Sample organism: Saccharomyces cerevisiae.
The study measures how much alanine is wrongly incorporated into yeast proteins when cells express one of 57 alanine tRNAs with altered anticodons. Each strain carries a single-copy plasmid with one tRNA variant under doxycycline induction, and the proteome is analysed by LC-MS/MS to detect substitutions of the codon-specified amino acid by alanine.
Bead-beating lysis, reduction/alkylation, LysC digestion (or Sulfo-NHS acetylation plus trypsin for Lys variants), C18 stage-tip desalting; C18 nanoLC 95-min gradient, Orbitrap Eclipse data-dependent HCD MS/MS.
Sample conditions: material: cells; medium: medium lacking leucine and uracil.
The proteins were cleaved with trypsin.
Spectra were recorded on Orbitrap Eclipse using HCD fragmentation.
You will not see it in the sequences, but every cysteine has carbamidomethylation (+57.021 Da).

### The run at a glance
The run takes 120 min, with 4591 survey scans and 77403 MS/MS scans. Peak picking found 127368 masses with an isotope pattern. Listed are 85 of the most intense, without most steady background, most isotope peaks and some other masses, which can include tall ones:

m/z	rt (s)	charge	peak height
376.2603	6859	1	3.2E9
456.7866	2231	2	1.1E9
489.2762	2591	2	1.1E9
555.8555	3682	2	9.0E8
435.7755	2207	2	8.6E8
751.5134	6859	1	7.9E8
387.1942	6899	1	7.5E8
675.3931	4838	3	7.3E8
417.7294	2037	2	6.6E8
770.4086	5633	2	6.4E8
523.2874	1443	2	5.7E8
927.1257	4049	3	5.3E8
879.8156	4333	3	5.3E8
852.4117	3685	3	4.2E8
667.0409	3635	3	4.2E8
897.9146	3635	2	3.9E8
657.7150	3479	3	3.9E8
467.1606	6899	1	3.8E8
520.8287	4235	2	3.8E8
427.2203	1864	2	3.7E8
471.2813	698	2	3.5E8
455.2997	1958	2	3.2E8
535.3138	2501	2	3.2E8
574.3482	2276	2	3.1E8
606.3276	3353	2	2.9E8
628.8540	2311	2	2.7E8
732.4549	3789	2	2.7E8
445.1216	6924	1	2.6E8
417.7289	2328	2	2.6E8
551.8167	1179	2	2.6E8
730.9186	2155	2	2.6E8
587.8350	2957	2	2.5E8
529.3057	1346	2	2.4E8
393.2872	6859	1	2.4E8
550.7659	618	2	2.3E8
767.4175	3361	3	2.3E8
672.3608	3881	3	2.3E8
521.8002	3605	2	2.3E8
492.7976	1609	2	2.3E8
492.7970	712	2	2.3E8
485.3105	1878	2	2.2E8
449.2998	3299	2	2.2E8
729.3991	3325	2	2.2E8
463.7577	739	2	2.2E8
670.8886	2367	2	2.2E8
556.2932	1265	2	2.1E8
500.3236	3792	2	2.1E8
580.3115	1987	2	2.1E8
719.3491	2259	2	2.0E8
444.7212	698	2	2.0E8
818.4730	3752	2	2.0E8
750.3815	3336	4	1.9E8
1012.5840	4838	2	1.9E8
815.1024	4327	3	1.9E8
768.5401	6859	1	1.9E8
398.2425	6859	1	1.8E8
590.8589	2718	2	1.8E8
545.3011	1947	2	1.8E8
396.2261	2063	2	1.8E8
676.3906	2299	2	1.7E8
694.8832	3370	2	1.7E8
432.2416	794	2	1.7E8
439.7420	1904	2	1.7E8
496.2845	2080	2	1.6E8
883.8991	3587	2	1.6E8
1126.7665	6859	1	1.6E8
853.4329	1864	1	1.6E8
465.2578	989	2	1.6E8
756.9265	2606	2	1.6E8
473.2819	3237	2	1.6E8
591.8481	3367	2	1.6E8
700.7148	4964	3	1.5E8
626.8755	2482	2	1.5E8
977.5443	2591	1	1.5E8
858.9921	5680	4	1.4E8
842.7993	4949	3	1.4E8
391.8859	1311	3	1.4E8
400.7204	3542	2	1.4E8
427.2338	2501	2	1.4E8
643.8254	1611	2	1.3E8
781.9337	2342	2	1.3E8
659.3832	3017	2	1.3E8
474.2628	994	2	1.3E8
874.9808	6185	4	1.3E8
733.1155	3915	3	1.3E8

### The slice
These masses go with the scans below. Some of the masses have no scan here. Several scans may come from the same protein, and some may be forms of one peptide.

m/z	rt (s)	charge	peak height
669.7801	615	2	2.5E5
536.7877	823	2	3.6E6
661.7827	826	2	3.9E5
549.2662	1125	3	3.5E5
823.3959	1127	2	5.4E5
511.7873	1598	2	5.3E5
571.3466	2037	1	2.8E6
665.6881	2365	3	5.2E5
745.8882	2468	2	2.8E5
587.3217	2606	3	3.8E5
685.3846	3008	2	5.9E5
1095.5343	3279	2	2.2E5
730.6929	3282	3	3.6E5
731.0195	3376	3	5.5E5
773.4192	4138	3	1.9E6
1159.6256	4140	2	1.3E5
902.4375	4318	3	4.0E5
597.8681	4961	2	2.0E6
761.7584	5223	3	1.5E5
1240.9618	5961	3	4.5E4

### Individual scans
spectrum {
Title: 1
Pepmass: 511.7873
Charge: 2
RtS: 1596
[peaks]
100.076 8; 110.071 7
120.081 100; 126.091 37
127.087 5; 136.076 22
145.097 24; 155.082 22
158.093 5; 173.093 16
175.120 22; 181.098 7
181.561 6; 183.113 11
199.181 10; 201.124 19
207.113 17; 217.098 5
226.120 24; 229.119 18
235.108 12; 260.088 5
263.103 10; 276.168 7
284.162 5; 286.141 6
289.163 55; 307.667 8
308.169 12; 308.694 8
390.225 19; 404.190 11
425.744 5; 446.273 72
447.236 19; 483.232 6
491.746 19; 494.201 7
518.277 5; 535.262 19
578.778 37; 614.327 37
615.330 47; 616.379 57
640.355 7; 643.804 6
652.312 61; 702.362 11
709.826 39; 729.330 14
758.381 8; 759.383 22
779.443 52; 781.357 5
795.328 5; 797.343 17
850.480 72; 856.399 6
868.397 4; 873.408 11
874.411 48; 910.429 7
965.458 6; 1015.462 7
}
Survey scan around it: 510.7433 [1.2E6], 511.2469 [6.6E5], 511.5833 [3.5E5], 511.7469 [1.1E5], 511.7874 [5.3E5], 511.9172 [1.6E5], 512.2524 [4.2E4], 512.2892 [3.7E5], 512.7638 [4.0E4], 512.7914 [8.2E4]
Potential peptides:
- ATAYK(ac)GLTR: confident
Annotation:
m/z 175.120: y1
m/z 276.168: y2
m/z 446.273: y4
m/z 616.379: y5
m/z 308.694: y5(2+)
m/z 779.443: y6
m/z 390.225: y6(2+)
m/z 850.480: y7
m/z 425.744: y7(2+)
m/z 173.093: b2
m/z 158.093: y1-NH3
m/z 155.082: b2-H2O
m/z 226.120: b3-H2O
m/z 145.097: a2
m/z 126.091: imm(K(ac)-NH3)
m/z 136.076: imm(Y)

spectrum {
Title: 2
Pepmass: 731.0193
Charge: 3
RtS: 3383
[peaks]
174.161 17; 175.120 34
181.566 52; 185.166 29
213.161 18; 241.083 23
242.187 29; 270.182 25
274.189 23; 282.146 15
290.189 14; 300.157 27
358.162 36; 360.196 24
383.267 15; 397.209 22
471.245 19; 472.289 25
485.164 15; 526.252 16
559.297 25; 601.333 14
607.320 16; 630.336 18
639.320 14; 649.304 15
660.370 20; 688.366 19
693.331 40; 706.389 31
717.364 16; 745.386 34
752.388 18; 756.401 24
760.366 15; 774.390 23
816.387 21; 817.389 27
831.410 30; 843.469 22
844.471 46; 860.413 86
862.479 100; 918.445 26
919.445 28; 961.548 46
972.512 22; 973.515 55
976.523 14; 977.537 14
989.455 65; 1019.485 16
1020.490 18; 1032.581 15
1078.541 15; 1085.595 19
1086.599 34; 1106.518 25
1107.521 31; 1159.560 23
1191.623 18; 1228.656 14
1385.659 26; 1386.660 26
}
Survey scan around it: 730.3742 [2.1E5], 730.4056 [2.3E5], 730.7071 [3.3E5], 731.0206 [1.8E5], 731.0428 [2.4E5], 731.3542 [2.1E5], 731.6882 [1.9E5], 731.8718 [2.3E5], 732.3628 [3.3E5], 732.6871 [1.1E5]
Potential peptides:
- VLSFACQPEK(carb)ENGSESPLR: doubtful
Annotation:
m/z 175.120: y1
m/z 472.289: y4
m/z 601.333: y5
m/z 688.366: y6
m/z 745.386: y7
m/z 1385.659: y12
m/z 213.161: b2
m/z 185.166: a2
m/z 1386.660: y12 13C

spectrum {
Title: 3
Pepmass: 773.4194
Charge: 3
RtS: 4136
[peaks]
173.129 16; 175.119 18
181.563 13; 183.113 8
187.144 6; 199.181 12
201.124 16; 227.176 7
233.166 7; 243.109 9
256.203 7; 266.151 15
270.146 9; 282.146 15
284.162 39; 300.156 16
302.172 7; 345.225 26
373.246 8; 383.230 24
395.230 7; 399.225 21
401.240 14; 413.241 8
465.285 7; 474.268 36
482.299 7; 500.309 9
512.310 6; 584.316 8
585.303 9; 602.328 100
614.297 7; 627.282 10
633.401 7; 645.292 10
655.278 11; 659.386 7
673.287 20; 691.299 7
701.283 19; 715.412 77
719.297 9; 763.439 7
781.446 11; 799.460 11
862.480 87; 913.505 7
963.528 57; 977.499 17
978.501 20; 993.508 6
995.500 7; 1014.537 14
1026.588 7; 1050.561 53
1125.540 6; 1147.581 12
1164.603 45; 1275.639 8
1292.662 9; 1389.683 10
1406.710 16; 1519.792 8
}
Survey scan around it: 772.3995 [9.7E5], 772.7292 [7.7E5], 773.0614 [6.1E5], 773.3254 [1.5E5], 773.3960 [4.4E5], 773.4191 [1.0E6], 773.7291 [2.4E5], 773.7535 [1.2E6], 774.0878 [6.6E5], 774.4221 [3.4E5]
Potential peptides:
- LSTVVEK(ac)LNQNSTFIQEK(ac)R: fairly confident
Annotation:
m/z 175.119: y1
m/z 345.225: y2
m/z 474.268: y3
m/z 602.328: y4
m/z 715.412: y5
m/z 862.480: y6
m/z 963.528: y7
m/z 1050.561: y8
m/z 1164.603: y9
m/z 1292.662: y10
m/z 1406.710: y11
m/z 1519.792: y12
m/z 201.124: b2
m/z 302.172: b3
m/z 401.240: b4
m/z 500.309: b5
m/z 799.460: b7
m/z 1026.588: b9
m/z 584.316: y4-H2O
m/z 585.303: y4-NH3
m/z 1147.581: y9-NH3
m/z 1275.639: y10-NH3
m/z 1389.683: y11-NH3
m/z 183.113: b2-H2O
m/z 284.162: b3-H2O
m/z 383.230: b4-H2O
m/z 482.299: b5-H2O
m/z 781.446: b7-H2O
m/z 978.501: b17-H2O(2+)
m/z 173.129: a2
m/z 373.246: a4
m/z 243.109: int(NQ)
m/z 282.146: int(EK(ac)-H2O)
m/z 300.156: int(EK(ac))
m/z 395.230: int(EK(ac)L-H2O)
m/z 399.225: int(VEK(ac))
m/z 413.241: int(EK(ac)L)
m/z 512.310: int(VEK(ac)L)

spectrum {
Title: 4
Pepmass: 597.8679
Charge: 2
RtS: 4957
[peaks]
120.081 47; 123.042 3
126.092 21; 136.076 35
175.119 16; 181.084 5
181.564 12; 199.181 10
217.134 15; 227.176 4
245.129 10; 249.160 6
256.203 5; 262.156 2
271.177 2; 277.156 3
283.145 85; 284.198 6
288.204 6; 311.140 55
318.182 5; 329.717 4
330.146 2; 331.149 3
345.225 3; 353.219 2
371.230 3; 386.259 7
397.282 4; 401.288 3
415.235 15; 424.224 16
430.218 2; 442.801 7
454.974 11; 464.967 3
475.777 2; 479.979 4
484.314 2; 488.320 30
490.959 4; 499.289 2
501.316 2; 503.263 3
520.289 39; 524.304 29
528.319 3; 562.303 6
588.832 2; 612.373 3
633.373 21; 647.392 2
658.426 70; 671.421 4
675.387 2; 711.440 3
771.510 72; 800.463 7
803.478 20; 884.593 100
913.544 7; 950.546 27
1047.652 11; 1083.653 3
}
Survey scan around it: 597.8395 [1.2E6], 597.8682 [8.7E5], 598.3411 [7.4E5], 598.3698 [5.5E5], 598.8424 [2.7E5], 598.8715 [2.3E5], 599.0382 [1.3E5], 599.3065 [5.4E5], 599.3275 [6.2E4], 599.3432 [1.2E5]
Potential peptides:
- FYLIK(ac)SLIR: confident
Annotation:
m/z 175.119: y1
m/z 288.204: y2
m/z 401.288: y3
m/z 488.320: y4
m/z 658.426: y5
m/z 329.717: y5(2+)
m/z 771.510: y6
m/z 386.259: y6(2+)
m/z 884.593: y7
m/z 442.801: y7(2+)
m/z 1047.652: y8
m/z 311.140: b2
m/z 424.224: b3
m/z 271.177: y2-NH3
m/z 283.145: a2
m/z 199.181: int(LI-CO)
m/z 227.176: int(LI)
m/z 249.160: int(YL-CO)
m/z 256.203: int(IK(ac)-CO)
m/z 277.156: int(YL)
m/z 284.198: int(IK(ac))
m/z 353.219: int(IK(ac)S-H2O)
m/z 371.230: int(IK(ac)S)
m/z 397.282: int(LIK(ac))
m/z 484.314: int(LIK(ac)S)
m/z 120.081: imm(F)
m/z 126.092: imm(K(ac)-NH3)
m/z 136.076: imm(Y)

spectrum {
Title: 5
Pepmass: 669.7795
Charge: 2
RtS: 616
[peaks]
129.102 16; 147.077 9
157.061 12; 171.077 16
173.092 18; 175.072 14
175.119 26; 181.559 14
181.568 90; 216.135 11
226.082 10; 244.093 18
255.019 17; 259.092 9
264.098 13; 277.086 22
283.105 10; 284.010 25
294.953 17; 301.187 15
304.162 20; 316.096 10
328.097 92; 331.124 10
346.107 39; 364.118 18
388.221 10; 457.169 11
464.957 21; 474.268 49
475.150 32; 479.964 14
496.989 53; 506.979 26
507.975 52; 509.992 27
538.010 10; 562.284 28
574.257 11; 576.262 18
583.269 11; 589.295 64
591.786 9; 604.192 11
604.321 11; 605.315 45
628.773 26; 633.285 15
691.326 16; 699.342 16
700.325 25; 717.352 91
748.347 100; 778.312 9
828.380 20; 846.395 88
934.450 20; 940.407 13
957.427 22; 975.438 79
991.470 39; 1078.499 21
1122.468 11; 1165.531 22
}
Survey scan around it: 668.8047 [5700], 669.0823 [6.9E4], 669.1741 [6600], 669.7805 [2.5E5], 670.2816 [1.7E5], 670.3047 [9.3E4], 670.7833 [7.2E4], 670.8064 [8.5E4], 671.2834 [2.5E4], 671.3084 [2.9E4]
Potential peptides:
- ESM(ox)EEQDK(ac)ER: confident
Annotation:
m/z 175.119: y1
m/z 304.162: y2
m/z 474.268: y3
m/z 589.295: y4
m/z 717.352: y5
m/z 846.395: y6
m/z 975.438: y7
m/z 1122.468: y8
m/z 364.118: b3
m/z 699.342: y5-H2O
m/z 700.325: y5-NH3
m/z 828.380: y6-H2O
m/z 957.427: y7-H2O
m/z 346.107: b3-H2O
m/z 475.150: b4-H2O
m/z 604.192: b5-H2O

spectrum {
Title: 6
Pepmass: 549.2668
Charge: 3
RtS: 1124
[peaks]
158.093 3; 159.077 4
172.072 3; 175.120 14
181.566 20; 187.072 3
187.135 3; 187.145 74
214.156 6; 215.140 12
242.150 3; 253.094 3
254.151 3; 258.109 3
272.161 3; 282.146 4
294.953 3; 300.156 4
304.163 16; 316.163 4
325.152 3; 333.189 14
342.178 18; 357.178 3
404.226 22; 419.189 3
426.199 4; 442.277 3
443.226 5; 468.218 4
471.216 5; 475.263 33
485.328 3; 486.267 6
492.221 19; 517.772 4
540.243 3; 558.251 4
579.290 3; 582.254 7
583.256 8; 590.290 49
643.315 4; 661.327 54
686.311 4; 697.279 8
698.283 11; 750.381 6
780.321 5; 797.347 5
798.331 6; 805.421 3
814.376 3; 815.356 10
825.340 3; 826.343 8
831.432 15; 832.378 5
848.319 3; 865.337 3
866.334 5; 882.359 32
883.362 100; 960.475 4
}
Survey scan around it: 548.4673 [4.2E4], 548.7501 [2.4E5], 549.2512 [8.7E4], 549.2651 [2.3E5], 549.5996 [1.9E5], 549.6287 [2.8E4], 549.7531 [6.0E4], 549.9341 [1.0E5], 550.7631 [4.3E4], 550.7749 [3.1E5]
Potential peptides:
- GNK(ac)TDQEK(ac)ADAAGTR: fairly confident
Annotation:
m/z 175.120: y1
m/z 333.189: y3
m/z 404.226: y4
m/z 475.263: y5
m/z 590.290: y6
m/z 661.327: y7
m/z 831.432: y8
m/z 960.475: y9
m/z 172.072: b2
m/z 342.178: b3
m/z 443.226: b4
m/z 558.251: b5
m/z 686.311: b6
m/z 815.356: b7
m/z 158.093: y1-NH3
m/z 316.163: y3-NH3
m/z 643.315: y7-H2O
m/z 325.152: b3-NH3
m/z 426.199: b4-NH3
m/z 540.243: b5-H2O
m/z 797.347: b7-H2O
m/z 798.331: b7-NH3
m/z 258.109: int(ADA)
m/z 357.178: int(K(ac)AD)

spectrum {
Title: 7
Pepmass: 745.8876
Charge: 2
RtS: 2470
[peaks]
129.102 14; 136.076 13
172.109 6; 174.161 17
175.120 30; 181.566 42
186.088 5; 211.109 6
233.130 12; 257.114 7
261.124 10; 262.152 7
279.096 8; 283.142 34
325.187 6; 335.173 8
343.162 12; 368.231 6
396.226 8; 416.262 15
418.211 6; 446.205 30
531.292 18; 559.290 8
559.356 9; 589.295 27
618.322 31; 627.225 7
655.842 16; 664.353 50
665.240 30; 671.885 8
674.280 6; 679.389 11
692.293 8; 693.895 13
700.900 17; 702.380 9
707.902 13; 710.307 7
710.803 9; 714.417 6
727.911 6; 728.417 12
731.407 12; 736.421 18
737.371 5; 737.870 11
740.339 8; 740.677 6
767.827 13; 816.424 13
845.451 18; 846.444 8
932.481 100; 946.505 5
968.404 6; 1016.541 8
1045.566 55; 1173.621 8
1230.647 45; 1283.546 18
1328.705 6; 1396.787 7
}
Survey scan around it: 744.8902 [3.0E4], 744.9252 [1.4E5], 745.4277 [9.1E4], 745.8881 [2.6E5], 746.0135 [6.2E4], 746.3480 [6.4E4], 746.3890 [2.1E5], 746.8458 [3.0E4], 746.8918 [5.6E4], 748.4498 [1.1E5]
Potential peptides:
- YPGQISNLSDK(ac)AR: confident
Annotation:
m/z 175.120: y1
m/z 416.262: y3
m/z 531.292: y4
m/z 618.322: y5
m/z 731.407: y6
m/z 845.451: y7
m/z 932.481: y8
m/z 1045.566: y9
m/z 1173.621: y10
m/z 1230.647: y11
m/z 664.353: y12(2+)
m/z 261.124: b2
m/z 446.205: b4
m/z 559.290: b5
m/z 655.842: y12-NH3(2+)
m/z 233.130: a2
m/z 418.211: a4
m/z 737.371: precursor-NH3(2+)
m/z 186.088: int(GQ)
m/z 283.142: int(PGQ)
m/z 396.226: int(PGQI)
m/z 136.076: imm(Y)

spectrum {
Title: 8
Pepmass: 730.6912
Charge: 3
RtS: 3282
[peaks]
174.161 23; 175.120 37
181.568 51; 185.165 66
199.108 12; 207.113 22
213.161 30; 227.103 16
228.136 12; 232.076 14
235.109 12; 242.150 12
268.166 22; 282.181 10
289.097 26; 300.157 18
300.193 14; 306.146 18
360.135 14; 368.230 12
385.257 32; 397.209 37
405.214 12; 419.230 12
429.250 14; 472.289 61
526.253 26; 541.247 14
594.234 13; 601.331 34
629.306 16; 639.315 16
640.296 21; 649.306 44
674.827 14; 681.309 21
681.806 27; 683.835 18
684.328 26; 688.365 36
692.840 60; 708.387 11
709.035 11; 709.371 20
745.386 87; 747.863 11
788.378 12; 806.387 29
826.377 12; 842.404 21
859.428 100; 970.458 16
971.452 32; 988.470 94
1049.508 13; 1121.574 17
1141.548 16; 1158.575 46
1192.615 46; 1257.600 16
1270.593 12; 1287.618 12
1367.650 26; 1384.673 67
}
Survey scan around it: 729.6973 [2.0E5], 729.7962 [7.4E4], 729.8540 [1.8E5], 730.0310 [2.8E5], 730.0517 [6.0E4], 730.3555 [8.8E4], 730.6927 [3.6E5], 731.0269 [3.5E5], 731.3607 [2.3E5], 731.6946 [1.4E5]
Potential peptides:
- VLSFACQPEK(ac)ENGSESPLR: confident
Annotation:
m/z 175.120: y1
m/z 385.257: y3
m/z 472.289: y4
m/z 601.331: y5
m/z 688.365: y6
m/z 745.386: y7
m/z 859.428: y8
m/z 988.470: y9
m/z 1158.575: y10
m/z 1287.618: y11
m/z 1384.673: y12
m/z 692.840: y12(2+)
m/z 213.161: b2
m/z 300.193: b3
m/z 806.387: b7
m/z 368.230: y3-NH3
m/z 228.136: y4-NH3(2+)
m/z 842.404: y8-NH3
m/z 970.458: y9-H2O
m/z 971.452: y9-NH3
m/z 1141.548: y10-NH3
m/z 1270.593: y11-NH3
m/z 1367.650: y12-NH3
m/z 683.835: y12-H2O(2+)
m/z 684.328: y12-NH3(2+)
m/z 747.863: y13-H2O(2+)
m/z 282.181: b3-H2O
m/z 429.250: b4-H2O
m/z 788.378: b7-H2O
m/z 185.165: a2
m/z 199.108: int(PE-CO)
m/z 207.113: int(SF-CO)
m/z 227.103: int(PE)
m/z 232.076: int(AC)
m/z 235.109: int(SF)
m/z 289.097: int(CQ)
m/z 300.157: int(EK(ac))
m/z 306.146: int(SFA)
m/z 360.135: int(ACQ)
m/z 397.209: int(PEK(ac))
m/z 419.230: int(LSFA)
m/z 526.253: int(PEK(ac)E)
m/z 640.296: int(PEK(ac)EN)

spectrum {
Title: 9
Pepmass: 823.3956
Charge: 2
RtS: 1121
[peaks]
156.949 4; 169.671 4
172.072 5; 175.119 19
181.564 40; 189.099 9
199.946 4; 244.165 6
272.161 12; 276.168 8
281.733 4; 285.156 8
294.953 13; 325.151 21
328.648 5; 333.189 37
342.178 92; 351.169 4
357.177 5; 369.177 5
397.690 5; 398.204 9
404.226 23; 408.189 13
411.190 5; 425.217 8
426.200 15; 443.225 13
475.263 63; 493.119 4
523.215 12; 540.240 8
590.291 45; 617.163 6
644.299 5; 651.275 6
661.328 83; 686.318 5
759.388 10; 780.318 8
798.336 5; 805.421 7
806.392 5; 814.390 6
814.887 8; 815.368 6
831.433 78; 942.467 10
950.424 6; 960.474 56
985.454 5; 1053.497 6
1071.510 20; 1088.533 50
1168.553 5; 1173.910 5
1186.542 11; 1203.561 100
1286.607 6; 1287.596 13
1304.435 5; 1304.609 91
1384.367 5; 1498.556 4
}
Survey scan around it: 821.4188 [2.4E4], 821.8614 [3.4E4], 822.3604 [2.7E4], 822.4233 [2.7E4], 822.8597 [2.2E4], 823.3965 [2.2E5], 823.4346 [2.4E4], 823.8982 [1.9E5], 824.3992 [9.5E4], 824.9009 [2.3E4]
Same neutral mass as scan 6, in a different charge state and at about the same time. Recurring here: that scan's y1, y3, y4, y5, y6, y7, y8 and y9.
Potential peptides:
- GNK(ac)TDQEK(ac)ADAAGTR: fairly confident
Annotation:
m/z 175.119: y1
m/z 276.168: y2
m/z 333.189: y3
m/z 404.226: y4
m/z 475.263: y5
m/z 590.291: y6
m/z 661.328: y7
m/z 831.433: y8
m/z 960.474: y9
m/z 1088.533: y10
m/z 1203.561: y11
m/z 1304.609: y12
m/z 172.072: b2
m/z 342.178: b3
m/z 443.225: b4
m/z 686.318: b6
m/z 985.454: b8
m/z 644.299: y7-NH3
m/z 942.467: y9-H2O
m/z 1071.510: y10-NH3
m/z 1186.542: y11-NH3
m/z 1286.607: y12-H2O
m/z 325.151: b3-NH3
m/z 425.217: b4-H2O
m/z 426.200: b4-NH3
m/z 540.240: b5-H2O
m/z 814.390: precursor-H2O(2+)
m/z 814.887: precursor-NH3(2+)
m/z 244.165: int(K(ac)T-CO)
m/z 272.161: int(K(ac)T)
m/z 285.156: int(NK(ac))
m/z 357.177: int(K(ac)AD)

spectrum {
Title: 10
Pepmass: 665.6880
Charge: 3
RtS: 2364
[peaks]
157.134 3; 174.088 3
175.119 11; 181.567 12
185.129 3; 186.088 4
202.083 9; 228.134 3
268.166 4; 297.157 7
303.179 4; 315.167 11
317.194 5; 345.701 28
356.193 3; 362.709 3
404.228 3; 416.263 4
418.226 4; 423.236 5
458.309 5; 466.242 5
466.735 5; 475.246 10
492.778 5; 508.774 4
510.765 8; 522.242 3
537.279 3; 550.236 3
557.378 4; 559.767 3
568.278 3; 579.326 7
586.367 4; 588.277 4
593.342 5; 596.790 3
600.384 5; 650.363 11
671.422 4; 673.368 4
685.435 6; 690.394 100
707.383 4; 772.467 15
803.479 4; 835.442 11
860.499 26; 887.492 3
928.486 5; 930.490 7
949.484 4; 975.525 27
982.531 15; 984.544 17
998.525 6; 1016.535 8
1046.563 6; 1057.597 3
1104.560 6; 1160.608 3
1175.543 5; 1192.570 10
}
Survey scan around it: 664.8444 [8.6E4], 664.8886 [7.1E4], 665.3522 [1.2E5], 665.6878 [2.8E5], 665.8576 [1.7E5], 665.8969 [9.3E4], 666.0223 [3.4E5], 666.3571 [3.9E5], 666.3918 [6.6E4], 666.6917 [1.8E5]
Potential peptides:
- IASHK(ac)AGQNADGLPK(ac)TFR: fairly confident
Annotation:
m/z 175.119: y1
m/z 423.236: y3
m/z 593.342: y4
m/z 690.394: y5
m/z 345.701: y5(2+)
m/z 803.479: y6
m/z 860.499: y7
m/z 975.525: y8
m/z 1046.563: y9
m/z 1160.608: y10
m/z 185.129: b2
m/z 579.326: b5
m/z 650.363: b6
m/z 707.383: b7
m/z 835.442: b8
m/z 418.226: b8(2+)
m/z 949.484: b9
m/z 475.246: b9(2+)
m/z 510.765: b10(2+)
m/z 568.278: b11(2+)
m/z 1192.570: b12
m/z 596.790: b12(2+)
m/z 673.368: y5-NH3
m/z 466.242: b9-H2O(2+)
m/z 466.735: b9-NH3(2+)
m/z 559.767: b11-NH3(2+)
m/z 1175.543: b12-NH3
m/z 588.277: b12-NH3(2+)
m/z 157.134: a2
m/z 186.088: int(GQ)
m/z 268.166: int(PK(ac))

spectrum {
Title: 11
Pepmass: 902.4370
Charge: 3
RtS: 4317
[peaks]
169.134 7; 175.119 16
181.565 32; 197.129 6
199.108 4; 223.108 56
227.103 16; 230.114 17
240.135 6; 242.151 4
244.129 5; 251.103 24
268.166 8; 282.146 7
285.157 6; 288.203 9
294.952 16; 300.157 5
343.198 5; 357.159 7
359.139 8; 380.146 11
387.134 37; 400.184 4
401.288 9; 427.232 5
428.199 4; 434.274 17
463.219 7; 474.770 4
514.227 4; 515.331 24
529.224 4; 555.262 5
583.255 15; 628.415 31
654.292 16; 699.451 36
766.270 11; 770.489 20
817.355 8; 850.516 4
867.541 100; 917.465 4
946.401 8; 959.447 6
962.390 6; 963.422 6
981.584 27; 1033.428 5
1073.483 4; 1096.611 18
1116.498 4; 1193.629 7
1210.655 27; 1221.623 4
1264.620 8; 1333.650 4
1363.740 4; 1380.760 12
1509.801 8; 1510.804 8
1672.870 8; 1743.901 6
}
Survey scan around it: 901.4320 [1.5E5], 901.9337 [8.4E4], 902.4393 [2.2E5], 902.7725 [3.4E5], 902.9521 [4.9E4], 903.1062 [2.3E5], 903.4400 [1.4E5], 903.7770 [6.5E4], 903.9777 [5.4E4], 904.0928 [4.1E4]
Potential peptides:
- SYEPECPVAYEK(ac)NDNPAALNLLR: confident
Annotation:
m/z 175.119: y1
m/z 288.203: y2
m/z 401.288: y3
m/z 515.331: y4
m/z 628.415: y5
m/z 699.451: y6
m/z 770.489: y7
m/z 867.541: y8
m/z 434.274: y8(2+)
m/z 981.584: y9
m/z 1096.611: y10
m/z 1210.655: y11
m/z 1380.760: y12
m/z 1509.801: y13
m/z 1672.870: y14
m/z 1743.901: y15
m/z 251.103: b2
m/z 380.146: b3
m/z 766.270: b6
m/z 962.390: b8
m/z 1033.428: b9
m/z 850.516: y8-NH3
m/z 1193.629: y11-NH3
m/z 1363.740: y12-NH3
m/z 223.108: a2
m/z 169.134: int(PV-CO)
m/z 197.129: int(PV)
m/z 199.108: int(EP-CO)
m/z 227.103: int(EP)
m/z 240.135: int(PAA)
m/z 268.166: int(PVA)
m/z 282.146: int(EK(ac)-H2O)
m/z 285.157: int(K(ac)N)
m/z 300.157: int(EK(ac))
m/z 357.159: int(CPV)
m/z 387.134: int(PEC)
m/z 400.184: int(K(ac)ND)
m/z 428.199: int(CPVA)
m/z 463.219: int(YEK(ac))
m/z 514.227: int(K(ac)NDN)
m/z 529.224: int(EK(ac)ND)
m/z 583.255: int(PECPV)
m/z 654.292: int(PECPVA)
m/z 1510.804: y13 13C

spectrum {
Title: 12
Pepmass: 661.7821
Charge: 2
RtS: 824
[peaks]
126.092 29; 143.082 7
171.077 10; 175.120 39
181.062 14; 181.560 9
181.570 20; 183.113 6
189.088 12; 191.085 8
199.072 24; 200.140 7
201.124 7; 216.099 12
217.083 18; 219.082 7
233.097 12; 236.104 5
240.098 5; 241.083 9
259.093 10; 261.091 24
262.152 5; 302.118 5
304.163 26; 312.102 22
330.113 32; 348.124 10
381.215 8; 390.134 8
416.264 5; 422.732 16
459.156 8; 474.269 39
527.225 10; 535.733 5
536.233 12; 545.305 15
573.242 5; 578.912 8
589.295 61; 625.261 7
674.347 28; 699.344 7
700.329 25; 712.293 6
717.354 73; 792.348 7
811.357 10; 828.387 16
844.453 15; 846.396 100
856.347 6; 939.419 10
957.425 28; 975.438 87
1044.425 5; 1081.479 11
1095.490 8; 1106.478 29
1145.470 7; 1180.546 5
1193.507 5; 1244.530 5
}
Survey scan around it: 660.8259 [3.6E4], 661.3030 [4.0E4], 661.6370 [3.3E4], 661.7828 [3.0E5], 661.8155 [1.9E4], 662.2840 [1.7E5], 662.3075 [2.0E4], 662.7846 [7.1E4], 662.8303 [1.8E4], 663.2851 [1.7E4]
Relative to scan 5, the neutral mass is about 15.99 Da lighter. Recurring here: scan 5's y1, y2, y3, y4, y5, y6 and y7. Moved by the same mass: scan 5's b3 to 348.124, y8 to 1106.478.
Potential peptides:
- ESMEEQDK(ac)ER: confident
Annotation:
m/z 175.120: y1
m/z 304.163: y2
m/z 474.269: y3
m/z 589.295: y4
m/z 717.354: y5
m/z 846.396: y6
m/z 975.438: y7
m/z 1106.478: y8
m/z 1193.507: y9
m/z 217.083: b2
m/z 348.124: b3
m/z 699.344: y5-H2O
m/z 700.329: y5-NH3
m/z 828.387: y6-H2O
m/z 957.425: y7-H2O
m/z 199.072: b2-H2O
m/z 330.113: b3-H2O
m/z 459.156: b4-H2O
m/z 189.088: a2
m/z 191.085: int(SM-CO)
m/z 219.082: int(SM)
m/z 233.097: int(ME-CO)
m/z 241.083: int(EE-H2O)
m/z 259.093: int(EE)
m/z 261.091: int(ME)
m/z 390.134: int(MEE)
m/z 126.092: imm(K(ac)-NH3)

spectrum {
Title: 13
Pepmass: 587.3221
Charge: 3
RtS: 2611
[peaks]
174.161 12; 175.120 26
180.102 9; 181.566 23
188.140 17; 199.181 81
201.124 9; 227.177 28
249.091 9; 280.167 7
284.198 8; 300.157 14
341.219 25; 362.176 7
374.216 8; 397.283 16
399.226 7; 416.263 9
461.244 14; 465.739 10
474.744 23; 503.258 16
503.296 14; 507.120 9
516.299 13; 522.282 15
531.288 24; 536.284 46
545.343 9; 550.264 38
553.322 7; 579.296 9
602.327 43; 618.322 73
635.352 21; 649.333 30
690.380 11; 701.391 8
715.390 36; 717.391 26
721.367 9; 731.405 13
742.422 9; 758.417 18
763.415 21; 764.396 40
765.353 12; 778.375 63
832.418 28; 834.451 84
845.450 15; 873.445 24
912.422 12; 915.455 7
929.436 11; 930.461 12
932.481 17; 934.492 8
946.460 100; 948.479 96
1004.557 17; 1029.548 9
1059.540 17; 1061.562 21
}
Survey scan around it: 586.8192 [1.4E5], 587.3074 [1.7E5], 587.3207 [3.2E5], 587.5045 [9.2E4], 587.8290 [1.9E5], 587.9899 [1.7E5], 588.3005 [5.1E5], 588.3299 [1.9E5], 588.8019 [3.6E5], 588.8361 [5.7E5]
Against scan 7, the neutral mass is about 269.18 Da heavier. The peaks in common include scan 7's y1, y3, y4, y5, y6, y7 and y8. Shifted by that mass: scan 7's b4 to 715.390 (b6 here).
Potential peptides:
- IRYPGQISNLSDK(ac)AR: confident
Annotation:
m/z 175.120: y1
m/z 416.263: y3
m/z 531.288: y4
m/z 618.322: y5
m/z 731.405: y6
m/z 845.450: y7
m/z 932.481: y8
m/z 715.390: b6
m/z 1029.548: b9
m/z 915.455: y8-NH3

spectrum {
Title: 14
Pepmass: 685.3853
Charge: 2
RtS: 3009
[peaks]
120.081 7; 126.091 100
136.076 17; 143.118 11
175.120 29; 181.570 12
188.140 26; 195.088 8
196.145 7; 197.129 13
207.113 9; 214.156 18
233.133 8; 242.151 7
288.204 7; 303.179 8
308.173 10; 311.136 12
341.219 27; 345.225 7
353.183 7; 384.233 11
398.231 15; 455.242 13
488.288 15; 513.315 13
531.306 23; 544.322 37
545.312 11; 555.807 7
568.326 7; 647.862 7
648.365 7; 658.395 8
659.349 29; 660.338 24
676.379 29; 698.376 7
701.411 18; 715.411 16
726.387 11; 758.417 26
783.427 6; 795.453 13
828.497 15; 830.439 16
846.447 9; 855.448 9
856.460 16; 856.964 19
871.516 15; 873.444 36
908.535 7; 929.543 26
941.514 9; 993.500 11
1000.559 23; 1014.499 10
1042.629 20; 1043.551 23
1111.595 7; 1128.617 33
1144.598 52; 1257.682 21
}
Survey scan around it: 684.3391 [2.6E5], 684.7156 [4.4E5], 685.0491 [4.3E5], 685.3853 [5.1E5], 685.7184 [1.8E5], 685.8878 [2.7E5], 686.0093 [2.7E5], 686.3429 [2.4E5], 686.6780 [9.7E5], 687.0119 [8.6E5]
Potential peptides:
- QIQEK(ac)K(ac)GWLR: fairly confident
Annotation:
m/z 175.120: y1
m/z 288.204: y2
m/z 531.306: y4
m/z 701.411: y5
m/z 871.516: y6
m/z 1000.559: y7
m/z 1128.617: y8
m/z 242.151: b2
m/z 1111.595: y8-NH3
m/z 555.807: y8-H2O(2+)
m/z 353.183: b3-NH3
m/z 214.156: a2
m/z 676.379: precursor-H2O(2+)
m/z 126.091: imm(K(ac)-NH3)
m/z 143.118: imm(K(ac))

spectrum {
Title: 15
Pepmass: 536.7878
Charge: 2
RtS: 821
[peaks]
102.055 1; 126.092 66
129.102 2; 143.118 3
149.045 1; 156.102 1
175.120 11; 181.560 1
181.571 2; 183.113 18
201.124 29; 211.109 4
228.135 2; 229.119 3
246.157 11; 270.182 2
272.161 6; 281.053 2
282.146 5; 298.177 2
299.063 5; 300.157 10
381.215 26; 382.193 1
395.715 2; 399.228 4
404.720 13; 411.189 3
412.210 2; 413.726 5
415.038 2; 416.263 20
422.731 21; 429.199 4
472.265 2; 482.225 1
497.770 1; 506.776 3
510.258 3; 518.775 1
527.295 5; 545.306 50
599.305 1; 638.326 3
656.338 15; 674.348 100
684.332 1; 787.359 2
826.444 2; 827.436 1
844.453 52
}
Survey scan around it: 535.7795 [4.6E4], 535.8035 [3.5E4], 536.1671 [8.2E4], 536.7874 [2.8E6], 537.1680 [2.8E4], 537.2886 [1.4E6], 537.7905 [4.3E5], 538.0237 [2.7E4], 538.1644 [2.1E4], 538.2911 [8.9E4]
Potential peptides:
- EVK(ac)EEK(ac)AR: fairly confident
Annotation:
m/z 175.120: y1
m/z 246.157: y2
m/z 416.263: y3
m/z 545.306: y4
m/z 674.348: y5
m/z 844.453: y6
m/z 422.731: y6(2+)
m/z 472.265: y7(2+)
m/z 229.119: b2
m/z 399.228: b3
m/z 527.295: y4-H2O
m/z 656.338: y5-H2O
m/z 826.444: y6-H2O
m/z 827.436: y6-NH3
m/z 413.726: y6-H2O(2+)
m/z 211.109: b2-H2O
m/z 381.215: b3-H2O
m/z 510.258: b4-H2O
m/z 102.055: a1
m/z 201.124: a2
m/z 270.182: int(VK(ac))
m/z 272.161: int(K(ac)E-CO)
m/z 282.146: int(K(ac)E-H2O)
m/z 300.157: int(K(ac)E)
m/z 411.189: int(K(ac)EE-H2O)
m/z 429.199: int(K(ac)EE)
m/z 599.305: int(K(ac)EEK(ac))
m/z 126.092: imm(K(ac)-NH3)
m/z 143.118: imm(K(ac))

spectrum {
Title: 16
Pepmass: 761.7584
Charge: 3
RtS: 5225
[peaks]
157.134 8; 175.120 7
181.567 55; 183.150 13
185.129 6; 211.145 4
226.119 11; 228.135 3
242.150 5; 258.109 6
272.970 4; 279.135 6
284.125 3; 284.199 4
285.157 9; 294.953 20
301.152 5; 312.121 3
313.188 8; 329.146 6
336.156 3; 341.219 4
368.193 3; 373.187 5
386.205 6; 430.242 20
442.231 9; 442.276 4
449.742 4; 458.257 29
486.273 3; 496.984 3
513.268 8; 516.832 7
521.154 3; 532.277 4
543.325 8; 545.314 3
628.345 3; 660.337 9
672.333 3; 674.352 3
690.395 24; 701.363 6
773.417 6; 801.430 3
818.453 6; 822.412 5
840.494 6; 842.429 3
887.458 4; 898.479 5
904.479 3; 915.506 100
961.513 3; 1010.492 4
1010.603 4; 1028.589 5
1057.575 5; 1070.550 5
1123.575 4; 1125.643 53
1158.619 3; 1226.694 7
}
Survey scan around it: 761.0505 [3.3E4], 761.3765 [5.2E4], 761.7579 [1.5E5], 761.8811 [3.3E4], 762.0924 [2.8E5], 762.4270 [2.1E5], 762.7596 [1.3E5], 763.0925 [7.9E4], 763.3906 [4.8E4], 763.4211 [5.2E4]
Potential peptides:
- ALQEAFINK(ac)TPLPQFLPSAR: confident
Annotation:
m/z 175.120: y1
m/z 430.242: y4
m/z 543.325: y5
m/z 690.395: y6
m/z 818.453: y7
m/z 915.506: y8
m/z 458.257: y8(2+)
m/z 1028.589: y9
m/z 1125.643: y10
m/z 1226.694: y11
m/z 185.129: b2
m/z 313.188: b3
m/z 442.231: b4
m/z 513.268: b5
m/z 660.337: b6
m/z 773.417: b7
m/z 887.458: b8
m/z 1057.575: b9
m/z 1158.619: b10
m/z 628.345: b11(2+)
m/z 801.430: y7-NH3
m/z 898.479: y8-NH3
m/z 449.742: y8-NH3(2+)
m/z 157.134: a2
m/z 183.150: int(PL-CO)
m/z 211.145: int(PL)
m/z 226.119: int(PQ)
m/z 228.135: int(IN)
m/z 242.150: int(LQ)
m/z 258.109: int(QE)
m/z 285.157: int(NK(ac))
m/z 329.146: int(QEA)
m/z 368.193: int(NK(ac)T-H2O)
m/z 373.187: int(PQF)
m/z 386.205: int(NK(ac)T)
m/z 486.273: int(LPQF)

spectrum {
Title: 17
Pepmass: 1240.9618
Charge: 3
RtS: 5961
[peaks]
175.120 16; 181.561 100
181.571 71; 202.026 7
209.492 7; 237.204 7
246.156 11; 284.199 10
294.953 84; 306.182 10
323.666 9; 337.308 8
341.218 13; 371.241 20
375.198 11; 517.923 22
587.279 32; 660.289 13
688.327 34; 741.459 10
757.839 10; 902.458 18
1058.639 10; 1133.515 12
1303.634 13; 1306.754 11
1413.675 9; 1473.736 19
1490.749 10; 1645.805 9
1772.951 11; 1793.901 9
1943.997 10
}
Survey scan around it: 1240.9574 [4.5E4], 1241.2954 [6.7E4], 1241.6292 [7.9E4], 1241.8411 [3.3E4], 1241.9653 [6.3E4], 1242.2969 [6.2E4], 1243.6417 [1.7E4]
Potential peptides: no reliable match

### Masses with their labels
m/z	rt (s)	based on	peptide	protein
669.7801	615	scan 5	ESM(ox)EEQDK(ac)ER	NOC2
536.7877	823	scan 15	EVK(ac)EEK(ac)AR	NOC2
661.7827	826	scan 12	ESMEEQDK(ac)ER	NOC2
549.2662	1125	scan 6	GNK(ac)TDQEK(ac)ADAAGTR	NOC2
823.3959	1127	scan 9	GNK(ac)TDQEK(ac)ADAAGTR	NOC2
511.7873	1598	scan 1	ATAYK(ac)GLTR	YGL140C
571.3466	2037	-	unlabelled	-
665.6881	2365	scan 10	IASHK(ac)AGQNADGLPK(ac)TFR	YGL140C
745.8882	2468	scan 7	YPGQISNLSDK(ac)AR	YGL140C
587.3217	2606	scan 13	IRYPGQISNLSDK(ac)AR	YGL140C
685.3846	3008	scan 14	QIQEK(ac)K(ac)GWLR	YGL140C
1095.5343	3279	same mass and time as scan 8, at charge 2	VLSFACQPEK(ac)ENGSESPLR	NOC2
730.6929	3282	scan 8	VLSFACQPEK(ac)ENGSESPLR	NOC2
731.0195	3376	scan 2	VLSFACQPEK(carb)ENGSESPLR (only a guess)	NOC2, if the peptide is right
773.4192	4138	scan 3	LSTVVEK(ac)LNQNSTFIQEK(ac)R	NOC2
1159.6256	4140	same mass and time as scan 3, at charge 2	LSTVVEK(ac)LNQNSTFIQEK(ac)R	NOC2
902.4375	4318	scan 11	SYEPECPVAYEK(ac)NDNPAALNLLR	YGL140C
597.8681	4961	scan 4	FYLIK(ac)SLIR	NOC2
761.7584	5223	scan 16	ALQEAFINK(ac)TPLPQFLPSAR	YGL140C
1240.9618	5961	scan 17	unlabelled	-

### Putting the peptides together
- Scans 1, 7, 10, 11, 13, 14 and 16: 7 peptides of Uncharacterized membrane protein YGL140C (YGL140C, P53120). These scans cover residues 481-490, 846-854, 923-942, 958-972 and 1122-1162 of its 1219 residues.
- Scans 3, 4, 5, 6, 8, 9, 12 and 15: 6 peptides of Nucleolar complex protein 2 (NOC2, P39744). These scans cover residues 38-52, 451-469, 496-504, 611-629, 665-672 and 676-685 of its 710 residues. Scan 2 may belong here too.